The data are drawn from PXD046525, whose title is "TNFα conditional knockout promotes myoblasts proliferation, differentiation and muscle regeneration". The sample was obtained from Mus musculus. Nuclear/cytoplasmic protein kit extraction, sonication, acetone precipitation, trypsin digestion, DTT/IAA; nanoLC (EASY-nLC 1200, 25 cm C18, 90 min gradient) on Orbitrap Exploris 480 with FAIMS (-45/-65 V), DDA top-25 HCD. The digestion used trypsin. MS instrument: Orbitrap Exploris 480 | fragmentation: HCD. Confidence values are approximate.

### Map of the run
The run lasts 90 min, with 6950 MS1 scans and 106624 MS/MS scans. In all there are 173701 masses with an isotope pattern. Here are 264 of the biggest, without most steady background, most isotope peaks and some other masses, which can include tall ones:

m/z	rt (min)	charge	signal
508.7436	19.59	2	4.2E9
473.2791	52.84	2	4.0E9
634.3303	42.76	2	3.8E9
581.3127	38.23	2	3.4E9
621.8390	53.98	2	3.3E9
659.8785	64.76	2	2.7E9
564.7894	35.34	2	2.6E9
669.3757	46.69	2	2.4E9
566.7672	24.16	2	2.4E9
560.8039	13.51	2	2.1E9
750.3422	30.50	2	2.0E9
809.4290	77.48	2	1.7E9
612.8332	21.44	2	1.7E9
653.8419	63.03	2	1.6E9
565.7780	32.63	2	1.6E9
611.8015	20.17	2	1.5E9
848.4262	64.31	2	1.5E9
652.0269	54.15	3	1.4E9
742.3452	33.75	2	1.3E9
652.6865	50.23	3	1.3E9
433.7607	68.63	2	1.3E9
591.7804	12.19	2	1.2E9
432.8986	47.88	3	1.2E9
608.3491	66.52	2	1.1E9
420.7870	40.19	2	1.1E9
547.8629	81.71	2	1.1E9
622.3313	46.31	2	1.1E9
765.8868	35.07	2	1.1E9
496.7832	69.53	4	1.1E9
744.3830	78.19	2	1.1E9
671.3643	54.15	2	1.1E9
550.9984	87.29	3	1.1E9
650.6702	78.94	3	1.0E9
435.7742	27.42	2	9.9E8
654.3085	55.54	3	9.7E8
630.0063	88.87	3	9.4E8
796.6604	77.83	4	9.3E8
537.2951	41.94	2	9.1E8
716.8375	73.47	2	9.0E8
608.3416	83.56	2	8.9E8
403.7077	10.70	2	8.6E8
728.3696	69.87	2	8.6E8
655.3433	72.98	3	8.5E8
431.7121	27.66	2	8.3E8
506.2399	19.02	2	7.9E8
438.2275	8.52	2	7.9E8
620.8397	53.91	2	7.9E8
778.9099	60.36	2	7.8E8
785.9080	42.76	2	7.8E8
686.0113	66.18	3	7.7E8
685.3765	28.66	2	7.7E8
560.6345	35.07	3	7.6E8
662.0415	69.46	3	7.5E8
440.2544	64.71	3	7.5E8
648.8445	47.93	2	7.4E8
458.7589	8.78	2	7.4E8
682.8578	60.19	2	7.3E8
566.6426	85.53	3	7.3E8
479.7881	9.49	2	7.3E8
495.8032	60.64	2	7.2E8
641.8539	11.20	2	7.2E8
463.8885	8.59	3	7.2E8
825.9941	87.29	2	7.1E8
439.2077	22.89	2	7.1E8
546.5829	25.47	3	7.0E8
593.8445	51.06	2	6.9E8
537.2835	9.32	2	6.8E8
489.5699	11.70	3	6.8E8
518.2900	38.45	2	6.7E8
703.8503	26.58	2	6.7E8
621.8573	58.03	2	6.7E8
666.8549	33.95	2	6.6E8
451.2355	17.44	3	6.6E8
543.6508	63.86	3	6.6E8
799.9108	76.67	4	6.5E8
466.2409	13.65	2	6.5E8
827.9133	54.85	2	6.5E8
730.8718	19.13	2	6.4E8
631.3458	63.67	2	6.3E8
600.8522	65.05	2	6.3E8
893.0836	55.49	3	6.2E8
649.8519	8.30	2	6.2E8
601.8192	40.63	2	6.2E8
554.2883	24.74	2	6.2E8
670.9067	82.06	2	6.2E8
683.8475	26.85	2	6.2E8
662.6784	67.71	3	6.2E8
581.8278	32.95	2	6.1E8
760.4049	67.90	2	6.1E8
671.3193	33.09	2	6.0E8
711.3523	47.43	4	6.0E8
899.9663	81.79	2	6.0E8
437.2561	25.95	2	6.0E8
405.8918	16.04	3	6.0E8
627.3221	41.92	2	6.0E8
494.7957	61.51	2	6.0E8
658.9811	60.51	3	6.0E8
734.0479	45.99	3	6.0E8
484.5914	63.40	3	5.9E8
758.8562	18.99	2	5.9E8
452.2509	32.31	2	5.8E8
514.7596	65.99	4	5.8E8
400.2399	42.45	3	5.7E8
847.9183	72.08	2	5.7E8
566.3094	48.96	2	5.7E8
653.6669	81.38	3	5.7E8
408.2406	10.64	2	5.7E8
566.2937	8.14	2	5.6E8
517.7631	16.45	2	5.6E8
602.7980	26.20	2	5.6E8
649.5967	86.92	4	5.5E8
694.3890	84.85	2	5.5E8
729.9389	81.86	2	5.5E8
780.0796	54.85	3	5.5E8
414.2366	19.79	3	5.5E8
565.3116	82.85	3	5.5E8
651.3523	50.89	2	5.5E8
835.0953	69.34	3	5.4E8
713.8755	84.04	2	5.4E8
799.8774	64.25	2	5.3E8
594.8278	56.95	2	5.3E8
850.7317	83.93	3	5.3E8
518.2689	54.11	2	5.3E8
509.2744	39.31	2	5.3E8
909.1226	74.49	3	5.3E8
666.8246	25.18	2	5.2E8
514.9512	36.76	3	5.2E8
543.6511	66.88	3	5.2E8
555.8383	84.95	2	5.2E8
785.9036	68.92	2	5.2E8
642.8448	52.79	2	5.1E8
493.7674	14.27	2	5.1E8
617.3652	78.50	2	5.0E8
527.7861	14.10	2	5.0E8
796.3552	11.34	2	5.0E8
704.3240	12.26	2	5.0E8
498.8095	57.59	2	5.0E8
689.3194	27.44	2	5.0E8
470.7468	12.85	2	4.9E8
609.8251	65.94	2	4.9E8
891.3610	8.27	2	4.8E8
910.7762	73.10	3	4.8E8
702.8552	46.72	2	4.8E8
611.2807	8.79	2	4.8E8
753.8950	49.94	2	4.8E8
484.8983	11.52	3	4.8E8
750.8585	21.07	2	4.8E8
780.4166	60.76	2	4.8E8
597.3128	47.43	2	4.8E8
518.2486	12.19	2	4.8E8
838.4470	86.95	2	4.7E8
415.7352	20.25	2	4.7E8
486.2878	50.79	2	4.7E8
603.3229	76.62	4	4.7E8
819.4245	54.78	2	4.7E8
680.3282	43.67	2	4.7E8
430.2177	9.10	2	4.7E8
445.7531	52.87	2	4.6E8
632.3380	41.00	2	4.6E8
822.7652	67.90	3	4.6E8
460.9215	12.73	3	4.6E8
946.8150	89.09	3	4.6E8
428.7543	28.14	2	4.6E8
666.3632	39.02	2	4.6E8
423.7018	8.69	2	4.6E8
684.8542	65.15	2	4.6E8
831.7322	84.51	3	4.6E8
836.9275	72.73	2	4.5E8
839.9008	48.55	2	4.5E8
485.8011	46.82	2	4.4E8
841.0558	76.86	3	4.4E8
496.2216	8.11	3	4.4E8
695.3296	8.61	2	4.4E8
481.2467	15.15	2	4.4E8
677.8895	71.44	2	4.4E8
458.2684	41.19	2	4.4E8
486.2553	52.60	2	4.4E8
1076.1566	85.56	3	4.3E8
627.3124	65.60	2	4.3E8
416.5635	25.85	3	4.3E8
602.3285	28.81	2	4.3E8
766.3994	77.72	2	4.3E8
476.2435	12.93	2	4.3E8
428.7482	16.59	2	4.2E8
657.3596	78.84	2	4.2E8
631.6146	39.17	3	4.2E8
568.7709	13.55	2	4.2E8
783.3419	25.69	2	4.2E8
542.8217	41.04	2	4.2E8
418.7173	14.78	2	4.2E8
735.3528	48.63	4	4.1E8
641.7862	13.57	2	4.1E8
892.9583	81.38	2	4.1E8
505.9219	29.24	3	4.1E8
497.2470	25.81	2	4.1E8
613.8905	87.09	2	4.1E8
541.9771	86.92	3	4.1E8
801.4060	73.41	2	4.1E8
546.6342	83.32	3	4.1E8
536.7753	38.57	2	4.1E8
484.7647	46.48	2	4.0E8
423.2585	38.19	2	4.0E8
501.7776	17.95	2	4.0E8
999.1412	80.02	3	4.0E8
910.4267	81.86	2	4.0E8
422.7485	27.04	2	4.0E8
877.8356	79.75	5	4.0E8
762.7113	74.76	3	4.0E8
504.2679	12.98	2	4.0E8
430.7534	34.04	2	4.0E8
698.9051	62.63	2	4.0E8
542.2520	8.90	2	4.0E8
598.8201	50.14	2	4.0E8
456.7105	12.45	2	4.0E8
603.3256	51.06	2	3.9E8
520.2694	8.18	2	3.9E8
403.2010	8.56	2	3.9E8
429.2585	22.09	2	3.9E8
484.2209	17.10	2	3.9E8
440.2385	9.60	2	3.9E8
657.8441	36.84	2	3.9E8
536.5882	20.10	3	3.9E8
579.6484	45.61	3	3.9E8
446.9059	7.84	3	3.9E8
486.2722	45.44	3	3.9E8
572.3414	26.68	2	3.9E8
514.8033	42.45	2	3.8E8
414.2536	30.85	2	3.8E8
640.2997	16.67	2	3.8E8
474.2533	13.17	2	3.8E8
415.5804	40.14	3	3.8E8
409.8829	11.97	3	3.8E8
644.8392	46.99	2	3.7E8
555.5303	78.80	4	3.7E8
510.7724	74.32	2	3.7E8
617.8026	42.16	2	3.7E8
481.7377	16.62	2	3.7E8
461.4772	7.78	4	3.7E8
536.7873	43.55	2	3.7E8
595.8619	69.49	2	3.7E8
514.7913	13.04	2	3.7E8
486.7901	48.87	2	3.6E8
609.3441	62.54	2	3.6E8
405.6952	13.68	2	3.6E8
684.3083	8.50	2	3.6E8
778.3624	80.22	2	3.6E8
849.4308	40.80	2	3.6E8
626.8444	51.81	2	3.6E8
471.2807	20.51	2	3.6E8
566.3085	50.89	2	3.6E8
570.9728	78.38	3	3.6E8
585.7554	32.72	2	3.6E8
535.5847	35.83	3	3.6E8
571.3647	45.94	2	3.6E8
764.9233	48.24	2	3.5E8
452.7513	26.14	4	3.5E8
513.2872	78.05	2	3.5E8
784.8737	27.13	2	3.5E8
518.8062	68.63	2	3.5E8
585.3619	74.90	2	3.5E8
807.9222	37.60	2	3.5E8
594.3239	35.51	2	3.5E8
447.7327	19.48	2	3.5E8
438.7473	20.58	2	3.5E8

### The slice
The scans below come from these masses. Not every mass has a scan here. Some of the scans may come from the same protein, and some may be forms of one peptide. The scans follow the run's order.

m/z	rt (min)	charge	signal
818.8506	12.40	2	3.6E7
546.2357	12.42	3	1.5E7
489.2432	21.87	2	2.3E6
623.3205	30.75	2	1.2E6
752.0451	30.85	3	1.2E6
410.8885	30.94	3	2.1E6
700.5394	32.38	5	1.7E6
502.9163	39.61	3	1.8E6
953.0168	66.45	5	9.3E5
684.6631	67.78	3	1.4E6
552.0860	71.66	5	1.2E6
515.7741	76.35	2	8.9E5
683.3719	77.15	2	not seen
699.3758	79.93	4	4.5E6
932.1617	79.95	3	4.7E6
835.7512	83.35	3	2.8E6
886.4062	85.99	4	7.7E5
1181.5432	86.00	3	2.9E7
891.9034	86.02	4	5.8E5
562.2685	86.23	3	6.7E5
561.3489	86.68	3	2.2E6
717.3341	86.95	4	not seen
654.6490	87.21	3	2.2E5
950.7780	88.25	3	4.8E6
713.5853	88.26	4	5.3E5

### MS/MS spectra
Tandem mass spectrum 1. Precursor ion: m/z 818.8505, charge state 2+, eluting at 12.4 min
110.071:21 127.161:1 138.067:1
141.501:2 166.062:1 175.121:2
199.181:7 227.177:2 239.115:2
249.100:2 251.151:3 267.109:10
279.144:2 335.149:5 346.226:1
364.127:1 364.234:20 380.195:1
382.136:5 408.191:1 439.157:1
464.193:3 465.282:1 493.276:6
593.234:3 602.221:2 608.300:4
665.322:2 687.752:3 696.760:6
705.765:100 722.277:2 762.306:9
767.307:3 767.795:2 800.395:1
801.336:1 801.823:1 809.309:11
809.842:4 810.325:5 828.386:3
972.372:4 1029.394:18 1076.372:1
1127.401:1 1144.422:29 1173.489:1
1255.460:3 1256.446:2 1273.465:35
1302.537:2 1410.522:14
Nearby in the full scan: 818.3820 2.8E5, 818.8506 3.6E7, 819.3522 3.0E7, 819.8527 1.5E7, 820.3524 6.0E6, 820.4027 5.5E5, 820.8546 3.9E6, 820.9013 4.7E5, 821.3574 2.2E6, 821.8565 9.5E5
Ion assignments:
175.12 y(1)
335.15 y(2)
464.19 y(3)
593.23 y(4)
722.28 y(5)
809.31 y(6)
972.37 y(7)
1029.39 y(8)
1144.42 y(9)
1273.47 y(10)
1410.52 y(11)
705.77 y(11)++
762.31 y(12)++
227.18 b(2)
364.23 b(3)
493.28 b(4)
608.30 b(5)
665.32 b(6)
828.39 b(7)
1302.54 b(11)
1127.40 y(9)-NH3
1255.46 y(10)-H2O
1256.45 y(10)-NH3
696.76 y(11)-H2O++
346.23 b(3)-H2O
199.18 a(2)
465.28 a(4)
800.40 a(7)
809.84 precursor-H2O++
239.12 int HE-CO
249.10 int HE-H2O
251.15 int IH
267.11 int HE
364.13 int HED-H2O
380.20 int IHE
382.14 int HED
439.16 int HEDG
110.07 imm(H)
Best candidate: IIHEDGYSEEEC[Carbamidomethyl]R
Probability: 99%
Lower-ranked matches: none
Protein: Guanine nucleotide-binding protein G(i) subunit alpha-2 (Gnai2, P08752)

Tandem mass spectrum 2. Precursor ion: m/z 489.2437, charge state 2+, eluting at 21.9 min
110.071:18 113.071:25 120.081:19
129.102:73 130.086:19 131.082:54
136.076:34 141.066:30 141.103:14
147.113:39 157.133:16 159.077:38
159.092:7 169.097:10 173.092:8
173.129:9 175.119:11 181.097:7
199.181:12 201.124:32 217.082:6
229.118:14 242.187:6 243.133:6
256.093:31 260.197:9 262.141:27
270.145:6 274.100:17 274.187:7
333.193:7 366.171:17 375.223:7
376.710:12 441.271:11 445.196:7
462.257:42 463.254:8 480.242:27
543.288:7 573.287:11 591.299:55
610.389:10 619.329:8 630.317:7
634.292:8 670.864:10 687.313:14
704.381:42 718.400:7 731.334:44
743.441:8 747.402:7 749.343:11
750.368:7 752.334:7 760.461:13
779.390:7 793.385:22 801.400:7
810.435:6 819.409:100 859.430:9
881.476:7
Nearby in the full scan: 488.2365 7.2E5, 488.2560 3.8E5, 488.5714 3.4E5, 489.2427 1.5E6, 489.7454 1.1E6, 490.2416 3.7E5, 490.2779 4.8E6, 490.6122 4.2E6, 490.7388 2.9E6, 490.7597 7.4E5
Ion assignments:
147.11 y(1)
262.14 y(2)
375.22 y(3)
462.26 y(4)
591.30 y(5)
704.38 y(6)
819.41 y(7)
159.08 b(2)
274.10 b(3)
129.10 y(1)-H2O
130.09 y(1)-NH3
573.29 y(5)-H2O
801.40 y(7)-H2O
141.07 b(2)-H2O
256.09 b(3)-H2O
131.08 a(2)
480.24 precursor-H2O++
173.13 int SL-CO
201.12 int SL
217.08 int TD
229.12 int DL
243.13 int LE
445.20 int DLES
Best candidate: GTDLESLDK
Probability: 99%
Lower-ranked matches: none
Protein: ATP-dependent zinc metalloprotease YME1L1 (Yme1l1, O88967)

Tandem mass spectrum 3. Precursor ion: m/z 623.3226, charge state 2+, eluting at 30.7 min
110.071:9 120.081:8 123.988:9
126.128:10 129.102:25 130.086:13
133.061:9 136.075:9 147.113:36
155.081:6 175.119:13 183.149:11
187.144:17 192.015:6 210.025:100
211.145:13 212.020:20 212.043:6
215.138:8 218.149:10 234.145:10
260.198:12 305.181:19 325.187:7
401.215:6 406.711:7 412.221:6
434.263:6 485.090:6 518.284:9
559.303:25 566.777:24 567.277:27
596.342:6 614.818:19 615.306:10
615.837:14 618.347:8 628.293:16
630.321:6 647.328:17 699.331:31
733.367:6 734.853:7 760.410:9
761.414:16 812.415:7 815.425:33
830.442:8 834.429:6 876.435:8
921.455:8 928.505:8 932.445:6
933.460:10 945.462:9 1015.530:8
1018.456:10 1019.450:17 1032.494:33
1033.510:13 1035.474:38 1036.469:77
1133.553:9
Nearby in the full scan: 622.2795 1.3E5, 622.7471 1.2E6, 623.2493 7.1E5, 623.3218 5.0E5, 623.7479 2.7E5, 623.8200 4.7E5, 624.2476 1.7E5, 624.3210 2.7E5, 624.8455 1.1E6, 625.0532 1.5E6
Ion assignments: none
Best candidate: unassigned

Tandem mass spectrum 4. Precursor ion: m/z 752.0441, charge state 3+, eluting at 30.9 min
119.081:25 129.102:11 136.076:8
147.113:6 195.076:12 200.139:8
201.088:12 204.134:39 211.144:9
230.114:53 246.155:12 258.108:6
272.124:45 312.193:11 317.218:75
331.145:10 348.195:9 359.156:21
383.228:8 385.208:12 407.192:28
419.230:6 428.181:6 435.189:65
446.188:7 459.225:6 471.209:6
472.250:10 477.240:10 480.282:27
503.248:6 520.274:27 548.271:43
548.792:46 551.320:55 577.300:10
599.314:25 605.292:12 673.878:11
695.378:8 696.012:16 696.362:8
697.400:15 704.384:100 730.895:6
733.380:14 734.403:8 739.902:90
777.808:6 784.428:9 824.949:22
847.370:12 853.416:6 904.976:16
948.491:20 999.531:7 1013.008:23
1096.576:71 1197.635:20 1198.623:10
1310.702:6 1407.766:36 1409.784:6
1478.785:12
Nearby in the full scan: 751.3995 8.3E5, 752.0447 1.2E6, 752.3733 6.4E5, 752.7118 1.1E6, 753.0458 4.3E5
Ion assignments:
246.16 y(2)
472.25 y(4)
697.40 y(6)
784.43 y(7)
999.53 y(9)
1096.58 y(10)
548.79 y(10)++
1197.64 y(11)
599.31 y(11)++
1310.70 y(12)
1407.77 y(13)
704.38 y(13)++
1478.79 y(14)
739.90 y(14)++
824.95 y(16)++
904.98 y(17)++
948.49 y(18)++
1013.01 y(19)++
230.11 b(2)
359.16 b(3)
446.19 b(4)
847.37 b(8)
695.38 y(13)-H2O++
730.90 y(14)-H2O++
428.18 b(4)-H2O
201.09 int EA
211.14 int PL
258.11 int QE
312.19 int PLT
331.15 int C[Carbamidomethyl]GI
383.23 int APLT
Best candidate: TQESC[Carbamidomethyl]GIAPLTPSQSPKPEAR
Probability: 99%
Lower-ranked matches: none
Protein: Heat shock 70 kDa protein 12B (Hspa12b, Q9CZJ2)

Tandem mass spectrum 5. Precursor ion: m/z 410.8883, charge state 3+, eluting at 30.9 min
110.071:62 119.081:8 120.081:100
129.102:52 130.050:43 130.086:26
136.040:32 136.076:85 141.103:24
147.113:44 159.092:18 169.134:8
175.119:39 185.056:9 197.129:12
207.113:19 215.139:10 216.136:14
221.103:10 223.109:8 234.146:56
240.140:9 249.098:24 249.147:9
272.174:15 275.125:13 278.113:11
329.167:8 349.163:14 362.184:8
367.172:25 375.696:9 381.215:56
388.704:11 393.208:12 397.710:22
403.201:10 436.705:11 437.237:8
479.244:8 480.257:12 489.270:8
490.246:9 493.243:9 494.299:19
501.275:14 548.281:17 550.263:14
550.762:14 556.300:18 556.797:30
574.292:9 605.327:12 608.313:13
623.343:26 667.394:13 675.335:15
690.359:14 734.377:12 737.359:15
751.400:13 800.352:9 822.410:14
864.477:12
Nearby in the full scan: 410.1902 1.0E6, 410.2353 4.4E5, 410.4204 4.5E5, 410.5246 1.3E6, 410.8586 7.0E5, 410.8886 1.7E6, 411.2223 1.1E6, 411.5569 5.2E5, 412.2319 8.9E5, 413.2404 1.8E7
Ion assignments:
147.11 y(1)
234.15 y(2)
381.22 y(3)
494.30 y(4)
623.34 y(5)
751.40 y(6)
864.48 y(7)
501.28 y(8)++
367.17 b(3)
480.26 b(4)
608.31 b(5)
737.36 b(6)
129.10 y(1)-H2O
130.09 y(1)-NH3
216.14 y(2)-H2O
605.33 y(5)-H2O
734.38 y(6)-NH3
556.30 y(9)-H2O++
556.80 y(9)-NH3++
349.16 b(3)-H2O
110.07 imm(H)
120.08 imm(F)
Best candidate: TQHLQELFSK
Probability: 99%
Lower-ranked matches: none
Protein: Probable ATP-dependent RNA helicase DDX20 (Ddx20, Q9JJY4)

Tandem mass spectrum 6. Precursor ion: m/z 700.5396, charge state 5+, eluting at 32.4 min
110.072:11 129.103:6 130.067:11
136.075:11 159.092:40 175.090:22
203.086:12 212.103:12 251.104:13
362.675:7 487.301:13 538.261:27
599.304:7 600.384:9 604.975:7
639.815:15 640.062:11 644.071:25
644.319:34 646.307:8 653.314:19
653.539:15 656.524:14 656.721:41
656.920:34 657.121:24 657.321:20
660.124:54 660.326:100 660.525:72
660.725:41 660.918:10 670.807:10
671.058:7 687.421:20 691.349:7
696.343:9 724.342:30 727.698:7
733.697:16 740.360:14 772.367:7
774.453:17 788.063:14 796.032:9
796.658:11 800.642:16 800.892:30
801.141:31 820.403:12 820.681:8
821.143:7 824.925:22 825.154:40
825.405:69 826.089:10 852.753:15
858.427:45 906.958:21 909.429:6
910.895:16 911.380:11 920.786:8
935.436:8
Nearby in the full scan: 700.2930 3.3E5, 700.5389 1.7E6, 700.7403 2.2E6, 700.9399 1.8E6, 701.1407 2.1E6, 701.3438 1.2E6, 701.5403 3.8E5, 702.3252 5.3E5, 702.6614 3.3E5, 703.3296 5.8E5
Ion assignments:
487.30 y(4)
600.38 y(5)
687.42 y(6)
774.45 y(7)
740.36 y(13)++
858.43 y(15)++
906.96 y(16)++
604.98 y(16)+++
733.70 y(19)+++
788.06 y(20)+++
660.12 y(28)^5
203.09 b(2)
175.09 a(2)
538.26 int PPQSQ
724.34 int PPQSQW
110.07 imm(H)
136.08 imm(Y)
159.09 imm(W)
660.33 y(28)^5 isotope
660.53 y(28)^5 2nd isotope
660.73 y(28)^5 3rd isotope
Best candidate: MAPPQSQWPNYEEKPHVHTESNHSSIAIQR
Probability: 90%
Lower-ranked matches: none
Protein: Afadin (Afdn, Q9QZQ1)

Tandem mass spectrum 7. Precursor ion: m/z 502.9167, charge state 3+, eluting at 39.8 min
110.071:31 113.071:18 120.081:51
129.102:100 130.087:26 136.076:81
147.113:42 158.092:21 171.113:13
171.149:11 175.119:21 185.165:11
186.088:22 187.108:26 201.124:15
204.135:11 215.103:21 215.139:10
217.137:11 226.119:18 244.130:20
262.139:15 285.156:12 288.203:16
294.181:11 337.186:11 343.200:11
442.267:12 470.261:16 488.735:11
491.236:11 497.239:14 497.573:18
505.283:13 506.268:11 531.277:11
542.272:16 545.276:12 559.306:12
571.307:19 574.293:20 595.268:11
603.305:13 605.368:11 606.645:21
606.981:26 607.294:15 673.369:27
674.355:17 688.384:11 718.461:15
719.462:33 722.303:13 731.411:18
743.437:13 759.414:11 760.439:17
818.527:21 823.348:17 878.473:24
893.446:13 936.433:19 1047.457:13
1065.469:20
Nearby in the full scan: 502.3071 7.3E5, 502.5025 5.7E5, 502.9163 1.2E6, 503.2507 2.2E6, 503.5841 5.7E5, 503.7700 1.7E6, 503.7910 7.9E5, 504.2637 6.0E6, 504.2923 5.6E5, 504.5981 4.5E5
Ion assignments:
147.11 y(1)
262.14 y(2)
722.30 y(6)
823.35 y(7)
936.43 y(8)
1065.47 y(9)
244.13 b(2)
343.20 b(3)
442.27 b(4)
571.31 b(5)
129.10 y(1)-H2O
130.09 y(1)-NH3
1047.46 y(9)-H2O
226.12 b(2)-H2O
497.24 precursor-NH3+++
120.08 imm(F)
497.57 precursor-NH3+++ isotope
Best candidate: KDVVELTDDT[Dehydrated]FDK
Probability: 45%
Lower-ranked matches: KDVVELTDD[Dehydrated]TFDK (20%); KDVVELTD[Dehydrated]DTFDK (15%)
Protein: Protein disulfide-isomerase A6 (Pdia6, Q922R8), if the peptide is right

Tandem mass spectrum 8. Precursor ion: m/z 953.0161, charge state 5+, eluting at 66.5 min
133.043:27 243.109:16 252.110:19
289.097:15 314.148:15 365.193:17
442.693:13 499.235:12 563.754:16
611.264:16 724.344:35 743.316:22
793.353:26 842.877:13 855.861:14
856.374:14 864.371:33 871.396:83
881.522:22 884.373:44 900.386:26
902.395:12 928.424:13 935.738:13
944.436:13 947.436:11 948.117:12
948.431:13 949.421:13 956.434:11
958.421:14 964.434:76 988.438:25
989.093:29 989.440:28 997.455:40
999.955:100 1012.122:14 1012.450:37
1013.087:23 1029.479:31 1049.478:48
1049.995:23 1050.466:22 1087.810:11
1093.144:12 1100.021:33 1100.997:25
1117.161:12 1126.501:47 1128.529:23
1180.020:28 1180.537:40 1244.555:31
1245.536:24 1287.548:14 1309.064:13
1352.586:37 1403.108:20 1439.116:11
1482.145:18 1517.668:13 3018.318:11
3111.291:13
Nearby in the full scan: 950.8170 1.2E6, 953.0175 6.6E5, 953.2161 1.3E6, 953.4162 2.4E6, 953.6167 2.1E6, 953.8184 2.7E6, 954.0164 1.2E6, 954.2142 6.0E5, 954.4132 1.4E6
Ion assignments:
956.43 y(7)
793.35 y(12)++
842.88 y(13)++
871.40 y(14)++
964.43 y(15)++
999.96 y(16)++
1049.48 y(17)++
1100.02 y(18)++
1180.02 y(19)++
1244.56 y(20)++
1309.06 y(21)++
1352.59 y(22)++
1403.11 y(23)++
935.74 y(23)+++
1482.15 y(25)++
988.44 y(25)+++
1517.67 y(26)++
1012.12 y(26)+++
252.11 b(2)
365.19 b(3)
611.26 b(5)
724.34 b(6)
884.37 b(7)
442.69 b(7)++
997.46 b(8)
499.24 b(8)++
1126.50 b(9)
563.75 b(9)++
743.32 b(12)++
864.37 b(14)++
855.86 b(14)-NH3++
949.42 precursor-H2O^5
243.11 int NQ
289.10 int C[Carbamidomethyl]Q
314.15 int QAN
133.04 imm(C(cam))
1012.45 y(26)+++ isotope
Best candidate: NHIMDLC[Carbamidomethyl]IEC[Carbamidomethyl]QANQASATSEEC[Carbamidomethyl]TVAWGVC[Carbamidomethyl]NHAFHFHC[Carbamidomethyl]ISR
Probability: 99%
Lower-ranked matches: none
Protein: E3 ubiquitin-protein ligase RBX1 (Rbx1, P62878)

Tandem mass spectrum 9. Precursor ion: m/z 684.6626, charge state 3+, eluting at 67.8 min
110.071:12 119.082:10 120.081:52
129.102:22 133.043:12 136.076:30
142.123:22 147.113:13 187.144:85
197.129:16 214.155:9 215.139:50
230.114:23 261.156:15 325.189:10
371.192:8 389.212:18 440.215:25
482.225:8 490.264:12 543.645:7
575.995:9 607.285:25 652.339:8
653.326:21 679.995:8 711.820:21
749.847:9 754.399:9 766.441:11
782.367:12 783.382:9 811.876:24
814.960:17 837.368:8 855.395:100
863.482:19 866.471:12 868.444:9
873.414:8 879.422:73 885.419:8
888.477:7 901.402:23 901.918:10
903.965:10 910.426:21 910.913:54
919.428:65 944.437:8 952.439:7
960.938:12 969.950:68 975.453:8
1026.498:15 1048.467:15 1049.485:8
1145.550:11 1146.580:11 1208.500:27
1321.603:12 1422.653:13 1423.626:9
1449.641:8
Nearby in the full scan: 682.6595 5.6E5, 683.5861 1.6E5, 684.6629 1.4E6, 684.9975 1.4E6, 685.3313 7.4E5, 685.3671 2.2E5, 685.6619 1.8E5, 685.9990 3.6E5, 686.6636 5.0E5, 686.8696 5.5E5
Ion assignments: none
Best candidate: no reliable match

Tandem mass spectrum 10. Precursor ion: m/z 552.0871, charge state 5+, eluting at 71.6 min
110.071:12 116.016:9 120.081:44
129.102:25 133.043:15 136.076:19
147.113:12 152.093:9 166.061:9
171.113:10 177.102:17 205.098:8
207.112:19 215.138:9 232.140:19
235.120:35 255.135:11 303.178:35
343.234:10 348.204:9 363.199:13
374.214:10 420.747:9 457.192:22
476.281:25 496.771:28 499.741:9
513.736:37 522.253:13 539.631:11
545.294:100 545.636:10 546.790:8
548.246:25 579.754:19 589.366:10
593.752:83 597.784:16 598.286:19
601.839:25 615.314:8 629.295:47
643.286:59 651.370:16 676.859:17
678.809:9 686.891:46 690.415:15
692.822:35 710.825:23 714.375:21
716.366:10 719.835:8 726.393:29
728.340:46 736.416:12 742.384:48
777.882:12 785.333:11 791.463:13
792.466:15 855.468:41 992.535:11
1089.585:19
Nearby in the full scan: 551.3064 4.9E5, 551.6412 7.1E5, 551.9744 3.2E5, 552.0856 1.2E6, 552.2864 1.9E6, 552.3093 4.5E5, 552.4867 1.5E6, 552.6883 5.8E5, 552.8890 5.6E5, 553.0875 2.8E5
Ion assignments:
232.14 y(2)
303.18 y(3)
152.09 y(3)++
374.21 y(4)
629.30 y(7)
742.38 y(8)
855.47 y(9)
992.54 y(10)
496.77 y(10)++
1089.59 y(11)
545.29 y(11)++
601.84 y(12)++
651.37 y(13)++
686.89 y(14)++
736.42 y(15)++
785.33 b(6)
457.19 b(7)++
513.74 b(8)++
593.75 b(9)++
643.29 b(10)++
692.82 b(11)++
728.34 b(12)++
777.88 b(13)++
719.84 b(12)-NH3++
171.11 int VA
235.12 int PH
348.20 int LPH
110.07 imm(H)
133.04 imm(C(cam))
Best candidate: KTC[Carbamidomethyl]EEHQLC[Carbamidomethyl]VVAVLPHILDT[Dehydrated]GAAGR
Probability: 60%
Lower-ranked matches: KTC[Carbamidomethyl]EEHQLC[Carbamidomethyl]VVAVLPHILD[Dehydrated]TGAAGR (30%)
Protein: Protein disulfide-isomerase A6 (Pdia6, Q922R8)

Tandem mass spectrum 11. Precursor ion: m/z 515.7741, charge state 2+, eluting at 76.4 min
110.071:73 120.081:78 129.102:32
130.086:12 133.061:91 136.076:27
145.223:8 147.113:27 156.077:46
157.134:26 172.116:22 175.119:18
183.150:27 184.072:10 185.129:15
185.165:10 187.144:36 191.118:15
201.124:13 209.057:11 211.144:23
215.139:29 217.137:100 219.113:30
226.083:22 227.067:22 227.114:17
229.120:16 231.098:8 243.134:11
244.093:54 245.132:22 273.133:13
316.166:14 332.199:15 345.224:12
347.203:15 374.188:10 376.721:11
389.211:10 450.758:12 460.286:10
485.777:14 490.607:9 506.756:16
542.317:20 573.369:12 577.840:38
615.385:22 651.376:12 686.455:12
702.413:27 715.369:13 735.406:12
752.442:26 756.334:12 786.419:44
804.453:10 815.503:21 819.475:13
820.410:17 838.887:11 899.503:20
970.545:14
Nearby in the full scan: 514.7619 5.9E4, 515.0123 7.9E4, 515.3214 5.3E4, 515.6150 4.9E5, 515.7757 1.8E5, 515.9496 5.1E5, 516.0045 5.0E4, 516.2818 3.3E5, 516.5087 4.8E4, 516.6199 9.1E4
Ion assignments:
156.08 y(1)
227.11 y(2)
374.19 y(3)
715.37 y(6)
786.42 y(7)
899.50 y(8)
245.13 b(2)
316.17 b(3)
217.14 a(2)
110.07 imm(H)
120.08 imm(F)
Best candidate: MLALEVFAH
Probability: 99%
Lower-ranked matches: none
Protein: Heat shock 70 kDa protein 12B (Hspa12b, Q9CZJ2)

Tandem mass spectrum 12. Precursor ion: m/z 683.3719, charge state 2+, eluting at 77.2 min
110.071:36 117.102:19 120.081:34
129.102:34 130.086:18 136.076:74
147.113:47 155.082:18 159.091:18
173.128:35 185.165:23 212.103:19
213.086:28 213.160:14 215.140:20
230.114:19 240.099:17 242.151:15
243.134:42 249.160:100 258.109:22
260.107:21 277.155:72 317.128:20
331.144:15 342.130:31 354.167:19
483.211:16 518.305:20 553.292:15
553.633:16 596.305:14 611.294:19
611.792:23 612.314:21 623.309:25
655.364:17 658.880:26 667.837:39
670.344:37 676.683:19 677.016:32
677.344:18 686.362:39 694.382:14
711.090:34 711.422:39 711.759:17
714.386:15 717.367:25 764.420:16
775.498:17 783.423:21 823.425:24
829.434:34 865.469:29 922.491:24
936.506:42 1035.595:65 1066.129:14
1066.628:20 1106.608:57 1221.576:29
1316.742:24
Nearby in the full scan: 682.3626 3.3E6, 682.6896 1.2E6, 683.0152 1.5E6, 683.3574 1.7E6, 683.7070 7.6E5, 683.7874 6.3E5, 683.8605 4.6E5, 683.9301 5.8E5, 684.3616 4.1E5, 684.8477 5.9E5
Ion assignments: none
Best candidate: none found
Some peaks fit a peptide that may have been co-isolated: VC[Carbamidomethyl]GLATFEIDLK, 2+, precursor 683.36. Ions: y(1) 147.11, b(2) 260.11, b(3) 317.13, y(6) 764.42, y(7) 865.47, y(8) 936.51, y(10) 1106.61

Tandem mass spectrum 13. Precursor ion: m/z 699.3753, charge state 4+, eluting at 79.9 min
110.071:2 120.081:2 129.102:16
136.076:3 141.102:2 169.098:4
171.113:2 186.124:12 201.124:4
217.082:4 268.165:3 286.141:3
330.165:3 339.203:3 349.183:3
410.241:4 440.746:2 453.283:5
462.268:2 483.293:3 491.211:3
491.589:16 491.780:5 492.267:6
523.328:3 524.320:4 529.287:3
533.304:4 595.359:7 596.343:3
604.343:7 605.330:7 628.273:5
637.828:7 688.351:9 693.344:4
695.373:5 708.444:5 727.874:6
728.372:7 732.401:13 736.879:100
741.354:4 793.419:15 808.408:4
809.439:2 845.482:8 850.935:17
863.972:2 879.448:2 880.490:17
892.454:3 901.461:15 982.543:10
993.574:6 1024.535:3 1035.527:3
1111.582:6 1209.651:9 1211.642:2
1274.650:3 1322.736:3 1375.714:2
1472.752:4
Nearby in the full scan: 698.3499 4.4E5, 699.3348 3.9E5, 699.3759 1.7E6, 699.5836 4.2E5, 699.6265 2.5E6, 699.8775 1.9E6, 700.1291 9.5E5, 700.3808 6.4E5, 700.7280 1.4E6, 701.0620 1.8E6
Ion assignments:
349.18 y(3)
462.27 y(4)
533.30 y(5)
604.34 y(6)
732.40 y(7)
845.48 y(8)
982.54 y(9)
491.78 y(9)++
1111.58 y(10)
1274.65 y(11)
637.83 y(11)++
688.35 y(12)++
1472.75 y(13)
736.88 y(13)++
491.59 y(13)+++
793.42 y(14)++
529.29 y(14)+++
850.94 y(15)++
901.46 y(16)++
186.12 b(2)
453.28 b(5)
524.32 b(6)
595.36 b(7)
708.44 b(8)
880.49 b(10)
440.75 b(10)++
993.57 b(11)
1209.65 b(13)
605.33 b(13)++
1322.74 b(14)
727.87 y(13)-H2O++
728.37 y(13)-NH3++
892.45 y(16)-H2O++
169.10 b(2)-NH3
171.11 int AV
201.12 int LS
217.08 int TD
268.17 int PAV
286.14 int LGD
330.17 int DLT
339.20 int PAVA
410.24 int PAVAA
491.21 int PTYE
523.33 int PAVAAL
628.27 int PTYEH
741.35 int PTYEHI
110.07 imm(H)
136.08 imm(Y)
Best candidate: GKPAVAALGDLTDLPTYEHIQAALSSR
Probability: 99%
Lower-ranked matches: none
Protein: Mitochondrial-processing peptidase subunit alpha (Pmpca, Q9DC61)

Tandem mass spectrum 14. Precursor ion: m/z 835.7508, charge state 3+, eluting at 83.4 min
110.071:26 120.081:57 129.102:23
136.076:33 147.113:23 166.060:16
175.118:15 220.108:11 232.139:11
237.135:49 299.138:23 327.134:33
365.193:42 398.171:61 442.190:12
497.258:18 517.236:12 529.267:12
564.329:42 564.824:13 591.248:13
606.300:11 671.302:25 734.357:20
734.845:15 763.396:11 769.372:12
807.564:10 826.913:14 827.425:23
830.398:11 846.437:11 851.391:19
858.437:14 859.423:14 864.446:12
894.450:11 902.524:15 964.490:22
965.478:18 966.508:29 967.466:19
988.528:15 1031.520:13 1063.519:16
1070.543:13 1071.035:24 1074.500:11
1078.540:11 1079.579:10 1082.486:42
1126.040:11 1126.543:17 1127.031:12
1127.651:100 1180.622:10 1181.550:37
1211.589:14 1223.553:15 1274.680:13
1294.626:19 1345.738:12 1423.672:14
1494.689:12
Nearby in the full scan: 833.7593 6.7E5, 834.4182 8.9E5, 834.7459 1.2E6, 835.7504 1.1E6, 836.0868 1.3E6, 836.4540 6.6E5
Ion assignments:
147.11 y(1)
967.47 y(7)
1082.49 y(8)
1181.55 y(9)
1294.63 y(10)
1423.67 y(11)
1494.69 y(12)
1071.04 y(18)++
237.14 b(2)
365.19 b(3)
763.40 b(7)
864.45 b(8)
1211.59 b(11)
606.30 b(11)++
827.43 b(15)++
129.10 y(1)-H2O
1126.04 y(19)-H2O++
1126.54 y(19)-NH3++
846.44 b(8)-H2O
497.26 b(9)-H2O++
110.07 imm(H)
120.08 imm(F)
136.08 imm(Y)
Best candidate: VHQPSTLTFAELVDDYEHYIK
Probability: 99%
Lower-ranked matches: none
Protein: Probable ATP-dependent RNA helicase DDX20 (Ddx20, Q9JJY4)

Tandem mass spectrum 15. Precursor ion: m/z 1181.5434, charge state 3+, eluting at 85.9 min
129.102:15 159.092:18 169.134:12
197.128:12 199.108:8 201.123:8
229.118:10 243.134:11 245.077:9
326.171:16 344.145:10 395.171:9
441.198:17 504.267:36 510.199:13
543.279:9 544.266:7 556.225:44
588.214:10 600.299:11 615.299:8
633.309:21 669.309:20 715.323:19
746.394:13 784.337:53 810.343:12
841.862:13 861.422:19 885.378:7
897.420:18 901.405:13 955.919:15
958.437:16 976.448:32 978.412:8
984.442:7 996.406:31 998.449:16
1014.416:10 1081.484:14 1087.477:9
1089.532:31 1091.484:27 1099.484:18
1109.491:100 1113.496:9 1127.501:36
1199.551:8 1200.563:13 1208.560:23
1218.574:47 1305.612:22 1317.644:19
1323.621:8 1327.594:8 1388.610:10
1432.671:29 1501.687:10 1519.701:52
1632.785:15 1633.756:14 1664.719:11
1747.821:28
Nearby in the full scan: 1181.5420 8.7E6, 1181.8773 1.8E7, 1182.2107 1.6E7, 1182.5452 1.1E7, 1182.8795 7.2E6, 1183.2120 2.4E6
Ion assignments:
504.27 y(4)
633.31 y(5)
746.39 y(6)
861.42 y(7)
976.45 y(8)
1089.53 y(9)
1218.57 y(10)
1317.64 y(11)
1432.67 y(12)
1519.70 y(13)
1632.79 y(14)
1747.82 y(15)
1208.56 y(21)++
885.38 b(8)
1014.42 b(9)
1127.50 b(10)
1323.62 b(12)
841.86 b(15)++
955.92 b(17)++
1113.50 b(20)++
243.13 y(2)-H2O
615.30 y(5)-H2O
958.44 y(8)-H2O
1200.56 y(10)-H2O
1501.69 y(13)-H2O
1199.55 y(21)-H2O++
395.17 b(3)-H2O
510.20 b(4)-H2O
810.34 b(7)-H2O
996.41 b(9)-H2O
1109.49 b(10)-H2O
1305.61 b(12)-H2O
1664.72 b(15)-H2O
199.11 a(2)
169.13 int PV-CO
197.13 int PV
201.12 int LS
229.12 int VE
245.08 int ED
326.17 int PVE
344.15 int VED
441.20 int PVED
556.23 int PVEDD
669.31 int PVEDDI
159.09 imm(W)
Best candidate: EPWDGKDGELPVEDDIDLSDVELDDLEKDEL
Probability: 99%
Lower-ranked matches: none
Protein: Protein disulfide-isomerase A6 (Pdia6, Q922R8)

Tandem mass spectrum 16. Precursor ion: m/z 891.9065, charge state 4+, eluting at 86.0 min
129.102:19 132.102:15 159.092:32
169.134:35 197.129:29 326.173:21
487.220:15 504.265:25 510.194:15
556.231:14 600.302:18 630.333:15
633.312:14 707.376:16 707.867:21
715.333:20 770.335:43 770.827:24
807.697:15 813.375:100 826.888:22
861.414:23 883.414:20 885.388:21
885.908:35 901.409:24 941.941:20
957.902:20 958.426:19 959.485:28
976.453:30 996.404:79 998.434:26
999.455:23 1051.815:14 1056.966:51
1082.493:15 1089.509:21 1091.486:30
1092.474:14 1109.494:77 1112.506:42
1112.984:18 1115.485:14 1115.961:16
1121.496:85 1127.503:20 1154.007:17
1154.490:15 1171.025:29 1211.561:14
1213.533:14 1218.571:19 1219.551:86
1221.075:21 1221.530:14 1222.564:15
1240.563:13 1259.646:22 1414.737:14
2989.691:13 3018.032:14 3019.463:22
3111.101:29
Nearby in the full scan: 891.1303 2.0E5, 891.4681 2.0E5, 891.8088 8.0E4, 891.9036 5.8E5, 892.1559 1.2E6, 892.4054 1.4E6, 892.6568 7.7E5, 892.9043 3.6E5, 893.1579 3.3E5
Ion assignments:
132.10 y(1)
504.27 y(4)
633.31 y(5)
861.41 y(7)
976.45 y(8)
1218.57 y(10)
941.94 y(16)++
999.46 y(17)++
1056.97 y(18)++
1121.50 y(19)++
1171.03 y(20)++
1219.55 y(21)++
885.39 b(8)
1127.50 b(10)
958.43 y(8)-H2O
1112.98 y(19)-NH3++
510.19 b(4)-H2O
996.40 b(9)-H2O
1109.49 b(10)-H2O
957.90 b(17)-H2O++
1115.49 b(20)-H2O++
1115.96 b(20)-NH3++
169.13 int PV-CO
197.13 int PV
326.17 int PVE
159.09 imm(W)
Best candidate: EPWDGKDGELPVEDDIDLSDVELDDLEKDEL, carrying a sodium ion in place of a proton (+21.982 Da) at an undetermined site
Probability: 40%
Lower-ranked matches: none
Protein: Protein disulfide-isomerase A6 (Pdia6, Q922R8), if the peptide is right

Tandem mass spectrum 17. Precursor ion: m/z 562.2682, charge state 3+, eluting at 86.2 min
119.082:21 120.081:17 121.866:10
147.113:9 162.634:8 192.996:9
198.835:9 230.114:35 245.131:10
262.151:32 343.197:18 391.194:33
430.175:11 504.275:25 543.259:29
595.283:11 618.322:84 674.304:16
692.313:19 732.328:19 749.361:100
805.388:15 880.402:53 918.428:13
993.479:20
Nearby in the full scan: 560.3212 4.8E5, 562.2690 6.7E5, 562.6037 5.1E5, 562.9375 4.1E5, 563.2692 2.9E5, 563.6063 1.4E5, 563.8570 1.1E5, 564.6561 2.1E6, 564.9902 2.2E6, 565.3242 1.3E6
Ion assignments:
262.15 y(2)
391.19 y(3)
504.28 y(4)
618.32 y(5)
749.36 y(6)
880.40 y(7)
993.48 y(8)
230.11 b(2)
343.20 b(3)
692.31 b(6)
805.39 b(7)
732.33 y(6)-NH3
543.26 b(5)-H2O
674.30 b(6)-H2O
918.43 b(8)-H2O
245.13 int LM
Best candidate: TQLMSMLMMNLESR
Probability: 99%
Lower-ranked matches: none
Protein: Mitochondrial-processing peptidase subunit alpha (Pmpca, Q9DC61)

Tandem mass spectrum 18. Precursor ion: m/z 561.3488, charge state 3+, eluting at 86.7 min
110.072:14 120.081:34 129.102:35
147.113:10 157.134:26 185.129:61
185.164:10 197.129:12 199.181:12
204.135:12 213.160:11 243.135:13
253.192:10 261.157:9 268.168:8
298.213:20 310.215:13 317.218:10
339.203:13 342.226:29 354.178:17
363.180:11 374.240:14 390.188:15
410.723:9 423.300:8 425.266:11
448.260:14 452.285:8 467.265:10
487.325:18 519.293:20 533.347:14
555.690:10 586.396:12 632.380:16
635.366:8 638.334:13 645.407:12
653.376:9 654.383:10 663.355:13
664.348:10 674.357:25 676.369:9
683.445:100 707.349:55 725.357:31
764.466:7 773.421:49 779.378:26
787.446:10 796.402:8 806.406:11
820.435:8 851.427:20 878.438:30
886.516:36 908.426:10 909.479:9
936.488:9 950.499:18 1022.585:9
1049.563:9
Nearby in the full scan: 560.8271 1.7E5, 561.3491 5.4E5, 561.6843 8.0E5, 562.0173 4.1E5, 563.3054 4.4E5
Ion assignments:
147.11 y(1)
261.16 y(2)
374.24 y(3)
487.33 y(4)
586.40 y(5)
683.45 y(6)
342.23 y(6)++
674.36 b(6)
773.42 b(7)
886.52 b(8)
129.10 y(1)-H2O
310.22 int LPV
423.30 int VLLP
Best candidate: VKDSMLVLLPVLLNK
Probability: 99%
Lower-ranked matches: none
Protein: Syntaxin-binding protein 3 (Stxbp3, Q60770)

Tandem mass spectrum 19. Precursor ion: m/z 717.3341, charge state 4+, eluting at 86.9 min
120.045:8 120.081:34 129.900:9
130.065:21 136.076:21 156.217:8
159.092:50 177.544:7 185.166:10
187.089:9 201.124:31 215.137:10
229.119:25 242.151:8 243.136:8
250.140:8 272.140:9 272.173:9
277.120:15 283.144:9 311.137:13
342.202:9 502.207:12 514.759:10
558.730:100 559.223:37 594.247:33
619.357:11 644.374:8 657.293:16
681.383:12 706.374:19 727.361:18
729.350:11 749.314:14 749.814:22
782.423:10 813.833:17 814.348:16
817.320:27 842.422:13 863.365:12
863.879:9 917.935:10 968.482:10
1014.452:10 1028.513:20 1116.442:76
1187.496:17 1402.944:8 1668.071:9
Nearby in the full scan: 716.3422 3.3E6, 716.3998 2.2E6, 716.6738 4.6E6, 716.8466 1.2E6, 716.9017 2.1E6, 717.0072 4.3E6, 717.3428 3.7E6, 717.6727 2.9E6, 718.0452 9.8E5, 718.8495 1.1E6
Ion assignments:
657.29 y(5)
817.32 y(6)
502.21 y(7)++
1116.44 y(8)
558.73 y(8)++
1187.50 y(9)
594.25 y(9)++
749.31 y(11)++
813.83 y(12)++
863.37 y(13)++
229.12 b(2)
342.20 b(3)
729.35 b(7)
842.42 b(8)
1028.51 b(9)
201.12 a(2)
242.15 int IQ
277.12 int EF
283.14 int FY-CO
311.14 int FY
120.08 imm(F)
136.08 imm(Y)
159.09 imm(W)
749.81 y(11)++ isotope
Best candidate: EVIQSDGLWLVEFYAP[Oxidation]WC[Carbamidomethyl]GHC[Carbamidomethyl]QR
Probability: 65%
Lower-ranked matches: EVIQSDGLWLVEFYAPW[Oxidation]C[Carbamidomethyl]GHC[Carbamidomethyl]QR (10%)
Protein: Protein disulfide-isomerase A6 (Pdia6, Q922R8), if the peptide is right

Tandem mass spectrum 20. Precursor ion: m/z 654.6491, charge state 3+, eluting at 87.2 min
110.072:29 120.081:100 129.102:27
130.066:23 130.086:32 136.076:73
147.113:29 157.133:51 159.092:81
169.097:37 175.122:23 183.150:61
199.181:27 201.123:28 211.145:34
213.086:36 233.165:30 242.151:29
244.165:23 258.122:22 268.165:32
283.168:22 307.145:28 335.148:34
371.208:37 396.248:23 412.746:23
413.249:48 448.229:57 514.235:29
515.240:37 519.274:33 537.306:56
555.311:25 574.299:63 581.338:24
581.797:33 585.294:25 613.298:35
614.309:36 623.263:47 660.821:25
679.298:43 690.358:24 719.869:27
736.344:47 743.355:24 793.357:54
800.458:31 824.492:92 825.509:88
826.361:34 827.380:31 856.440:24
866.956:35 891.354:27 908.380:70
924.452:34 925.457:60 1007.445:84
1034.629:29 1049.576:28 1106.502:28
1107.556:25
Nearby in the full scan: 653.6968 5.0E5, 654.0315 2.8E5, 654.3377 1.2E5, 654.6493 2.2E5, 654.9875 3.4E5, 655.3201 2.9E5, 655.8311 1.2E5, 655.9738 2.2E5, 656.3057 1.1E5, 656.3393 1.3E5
Ion assignments:
175.12 y(1)
335.15 y(2)
448.23 y(3)
519.27 y(4)
679.30 y(5)
793.36 y(6)
908.38 y(7)
1007.45 y(8)
1106.50 y(9)
371.21 b(3)
743.36 b(6)
856.44 b(7)
891.35 y(7)-NH3
157.13 a(2)
159.09 imm(W)
Best candidate: ALWAWDIVVDNC[Carbamidomethyl]AIC[Carbamidomethyl]R
Probability: 99%
Lower-ranked matches: none
Protein: E3 ubiquitin-protein ligase RBX1 (Rbx1, P62878)

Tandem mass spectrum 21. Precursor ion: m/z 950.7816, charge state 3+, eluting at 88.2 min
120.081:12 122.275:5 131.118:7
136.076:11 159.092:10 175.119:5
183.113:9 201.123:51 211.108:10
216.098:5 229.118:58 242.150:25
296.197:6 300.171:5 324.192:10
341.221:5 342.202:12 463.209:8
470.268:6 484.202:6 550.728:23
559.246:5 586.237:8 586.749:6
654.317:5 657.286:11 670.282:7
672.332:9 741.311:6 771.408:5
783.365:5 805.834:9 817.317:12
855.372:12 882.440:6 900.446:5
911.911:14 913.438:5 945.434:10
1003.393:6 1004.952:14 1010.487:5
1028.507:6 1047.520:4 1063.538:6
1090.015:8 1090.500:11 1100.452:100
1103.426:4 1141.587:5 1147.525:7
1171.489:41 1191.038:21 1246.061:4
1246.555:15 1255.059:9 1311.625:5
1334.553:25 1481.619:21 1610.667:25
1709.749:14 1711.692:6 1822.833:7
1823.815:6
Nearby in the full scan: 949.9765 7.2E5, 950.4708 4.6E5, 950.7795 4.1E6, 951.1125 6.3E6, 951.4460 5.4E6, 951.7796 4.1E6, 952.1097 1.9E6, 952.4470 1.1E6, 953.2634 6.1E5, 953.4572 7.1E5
Ion assignments:
175.12 y(1)
463.21 y(3)
657.29 y(5)
817.32 y(6)
1003.39 y(7)
1100.45 y(8)
550.73 y(8)++
1171.49 y(9)
1334.55 y(10)
1481.62 y(11)
741.31 y(11)++
1610.67 y(12)
805.83 y(12)++
1709.75 y(13)
855.37 y(13)++
1822.83 y(14)
911.91 y(14)++
1004.95 y(15)++
1090.02 y(17)++
1147.53 y(18)++
1191.04 y(19)++
1255.06 y(20)++
1311.63 y(21)++
229.12 b(2)
342.20 b(3)
470.27 b(4)
672.33 b(6)
1028.51 b(9)
1141.59 b(10)
1246.06 y(20)-H2O++
1246.56 y(20)-NH3++
211.11 b(2)-H2O
324.19 b(3)-H2O
654.32 b(6)-H2O
1010.49 b(9)-H2O
201.12 a(2)
216.10 int QS
242.15 int IQ
300.17 int LW
341.22 int VIQ
120.08 imm(F)
136.08 imm(Y)
159.09 imm(W)
Best candidate: EVIQSDGLWLVEFYAPWC[Carbamidomethyl]GHC[Carbamidomethyl]QR
Probability: 99%
Lower-ranked matches: none
Protein: Protein disulfide-isomerase A6 (Pdia6, Q922R8)

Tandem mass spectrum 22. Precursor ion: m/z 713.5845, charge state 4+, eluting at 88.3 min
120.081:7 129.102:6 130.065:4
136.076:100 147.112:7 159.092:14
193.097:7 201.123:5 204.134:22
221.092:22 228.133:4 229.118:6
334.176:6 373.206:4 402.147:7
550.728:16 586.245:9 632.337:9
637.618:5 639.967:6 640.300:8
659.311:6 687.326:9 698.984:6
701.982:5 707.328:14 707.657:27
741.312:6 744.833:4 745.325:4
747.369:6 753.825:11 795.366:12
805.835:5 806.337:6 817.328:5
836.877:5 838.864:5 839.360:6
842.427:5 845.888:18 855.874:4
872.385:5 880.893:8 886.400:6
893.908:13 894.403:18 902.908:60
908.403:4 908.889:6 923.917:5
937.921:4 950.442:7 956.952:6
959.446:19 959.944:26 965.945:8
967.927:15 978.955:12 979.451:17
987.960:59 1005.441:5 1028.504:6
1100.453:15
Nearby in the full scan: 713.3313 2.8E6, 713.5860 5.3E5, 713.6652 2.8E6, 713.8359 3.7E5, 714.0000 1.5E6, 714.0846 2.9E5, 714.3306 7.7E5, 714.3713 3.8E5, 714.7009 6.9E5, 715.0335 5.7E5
Ion assignments:
1100.45 y(8)
550.73 y(8)++
586.25 y(9)++
741.31 y(11)++
805.84 y(12)++
229.12 b(2)
842.43 b(8)
1028.50 b(9)
902.91 y(14)-H2O++
201.12 a(2)
120.08 imm(F)
136.08 imm(Y)
159.09 imm(W)
806.34 y(12)++ isotope
Best candidate: EVIQSDGLWLVEFYAPWC[Carbamidomethyl]GHC[Carbamidomethyl]QR isolated at M+1
Probability: 90%
Lower-ranked matches: none
Protein: Protein disulfide-isomerase A6 (Pdia6, Q922R8)

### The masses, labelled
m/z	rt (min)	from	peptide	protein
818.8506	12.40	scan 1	IIHEDGYSEEEC[Carbamidomethyl]R	Gnai2
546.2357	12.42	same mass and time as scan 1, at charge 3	IIHEDGYSEEEC[Carbamidomethyl]R	Gnai2
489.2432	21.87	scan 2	GTDLESLDK	Yme1l1
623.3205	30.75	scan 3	unlabelled	-
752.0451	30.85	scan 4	TQESC[Carbamidomethyl]GIAPLTPSQSPKPEAR	Hspa12b
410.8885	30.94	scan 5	TQHLQELFSK	Ddx20
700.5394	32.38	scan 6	MAPPQSQWPNYEEKPHVHTESNHSSIAIQR	Afdn
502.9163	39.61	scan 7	KDVVELTDDT[Dehydrated]FDK (only a guess)	Pdia6, if the peptide is right
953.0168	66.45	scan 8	NHIMDLC[Carbamidomethyl]IEC[Carbamidomethyl]QANQASATSEEC[Carbamidomethyl]TVAWGVC[Carbamidomethyl]NHAFHFHC[Carbamidomethyl]ISR	Rbx1
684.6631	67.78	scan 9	unlabelled	-
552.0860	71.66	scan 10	KTC[Carbamidomethyl]EEHQLC[Carbamidomethyl]VVAVLPHILDT[Dehydrated]GAAGR (site uncertain)	Pdia6
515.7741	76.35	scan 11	MLALEVFAH	Hspa12b
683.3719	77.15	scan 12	unlabelled	-
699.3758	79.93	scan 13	GKPAVAALGDLTDLPTYEHIQAALSSR	Pmpca
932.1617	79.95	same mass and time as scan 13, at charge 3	GKPAVAALGDLTDLPTYEHIQAALSSR	Pmpca
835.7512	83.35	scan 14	VHQPSTLTFAELVDDYEHYIK	Ddx20
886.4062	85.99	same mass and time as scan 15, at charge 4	EPWDGKDGELPVEDDIDLSDVELDDLEKDEL	Pdia6
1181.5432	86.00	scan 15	EPWDGKDGELPVEDDIDLSDVELDDLEKDEL	Pdia6
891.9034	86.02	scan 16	EPWDGKDGELPVEDDIDLSDVELDDLEKDEL and a sodium ion in place of a proton (+21.982 Da), position not fixed by the fragments (only a guess)	Pdia6, if the peptide is right
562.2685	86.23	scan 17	TQLMSMLMMNLESR	Pmpca
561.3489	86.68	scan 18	VKDSMLVLLPVLLNK	Stxbp3
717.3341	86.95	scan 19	EVIQSDGLWLVEFYAP[Oxidation]WC[Carbamidomethyl]GHC[Carbamidomethyl]QR (uncertain)	Pdia6, if the peptide is right
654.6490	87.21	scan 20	ALWAWDIVVDNC[Carbamidomethyl]AIC[Carbamidomethyl]R	Rbx1
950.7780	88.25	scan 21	EVIQSDGLWLVEFYAPWC[Carbamidomethyl]GHC[Carbamidomethyl]QR	Pdia6
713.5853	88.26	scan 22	EVIQSDGLWLVEFYAPWC[Carbamidomethyl]GHC[Carbamidomethyl]QR isolated at M+1	Pdia6

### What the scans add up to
- Scans 4 and 11: 2 peptides of Heat shock 70 kDa protein 12B (Hspa12b, Q9CZJ2). These scans cover residues 32-52 and 167-175 of its 685 residues.
- Scans 5 and 14: 2 peptides of Probable ATP-dependent RNA helicase DDX20 (Ddx20, Q9JJY4). These scans cover residues 298-307 and 584-604 of its 825 residues.
- Scans 8 and 20: 2 peptides of E3 ubiquitin-protein ligase RBX1 (Rbx1, P62878). These scans cover residues 31-86 of its 108 residues.
- Scans 10, 15, 21 and 22: 3 peptides of Protein disulfide-isomerase A6 (Pdia6, Q922R8). These scans cover residues 38-60, 289-313 and 410-440 of its 440 residues. Scans 7, 16 and 19 may belong here too.
- Scans 13 and 17: 2 peptides of Mitochondrial-processing peptidase subunit alpha (Pmpca, Q9DC61). These scans cover residues 428-441 and 486-512 of its 524 residues.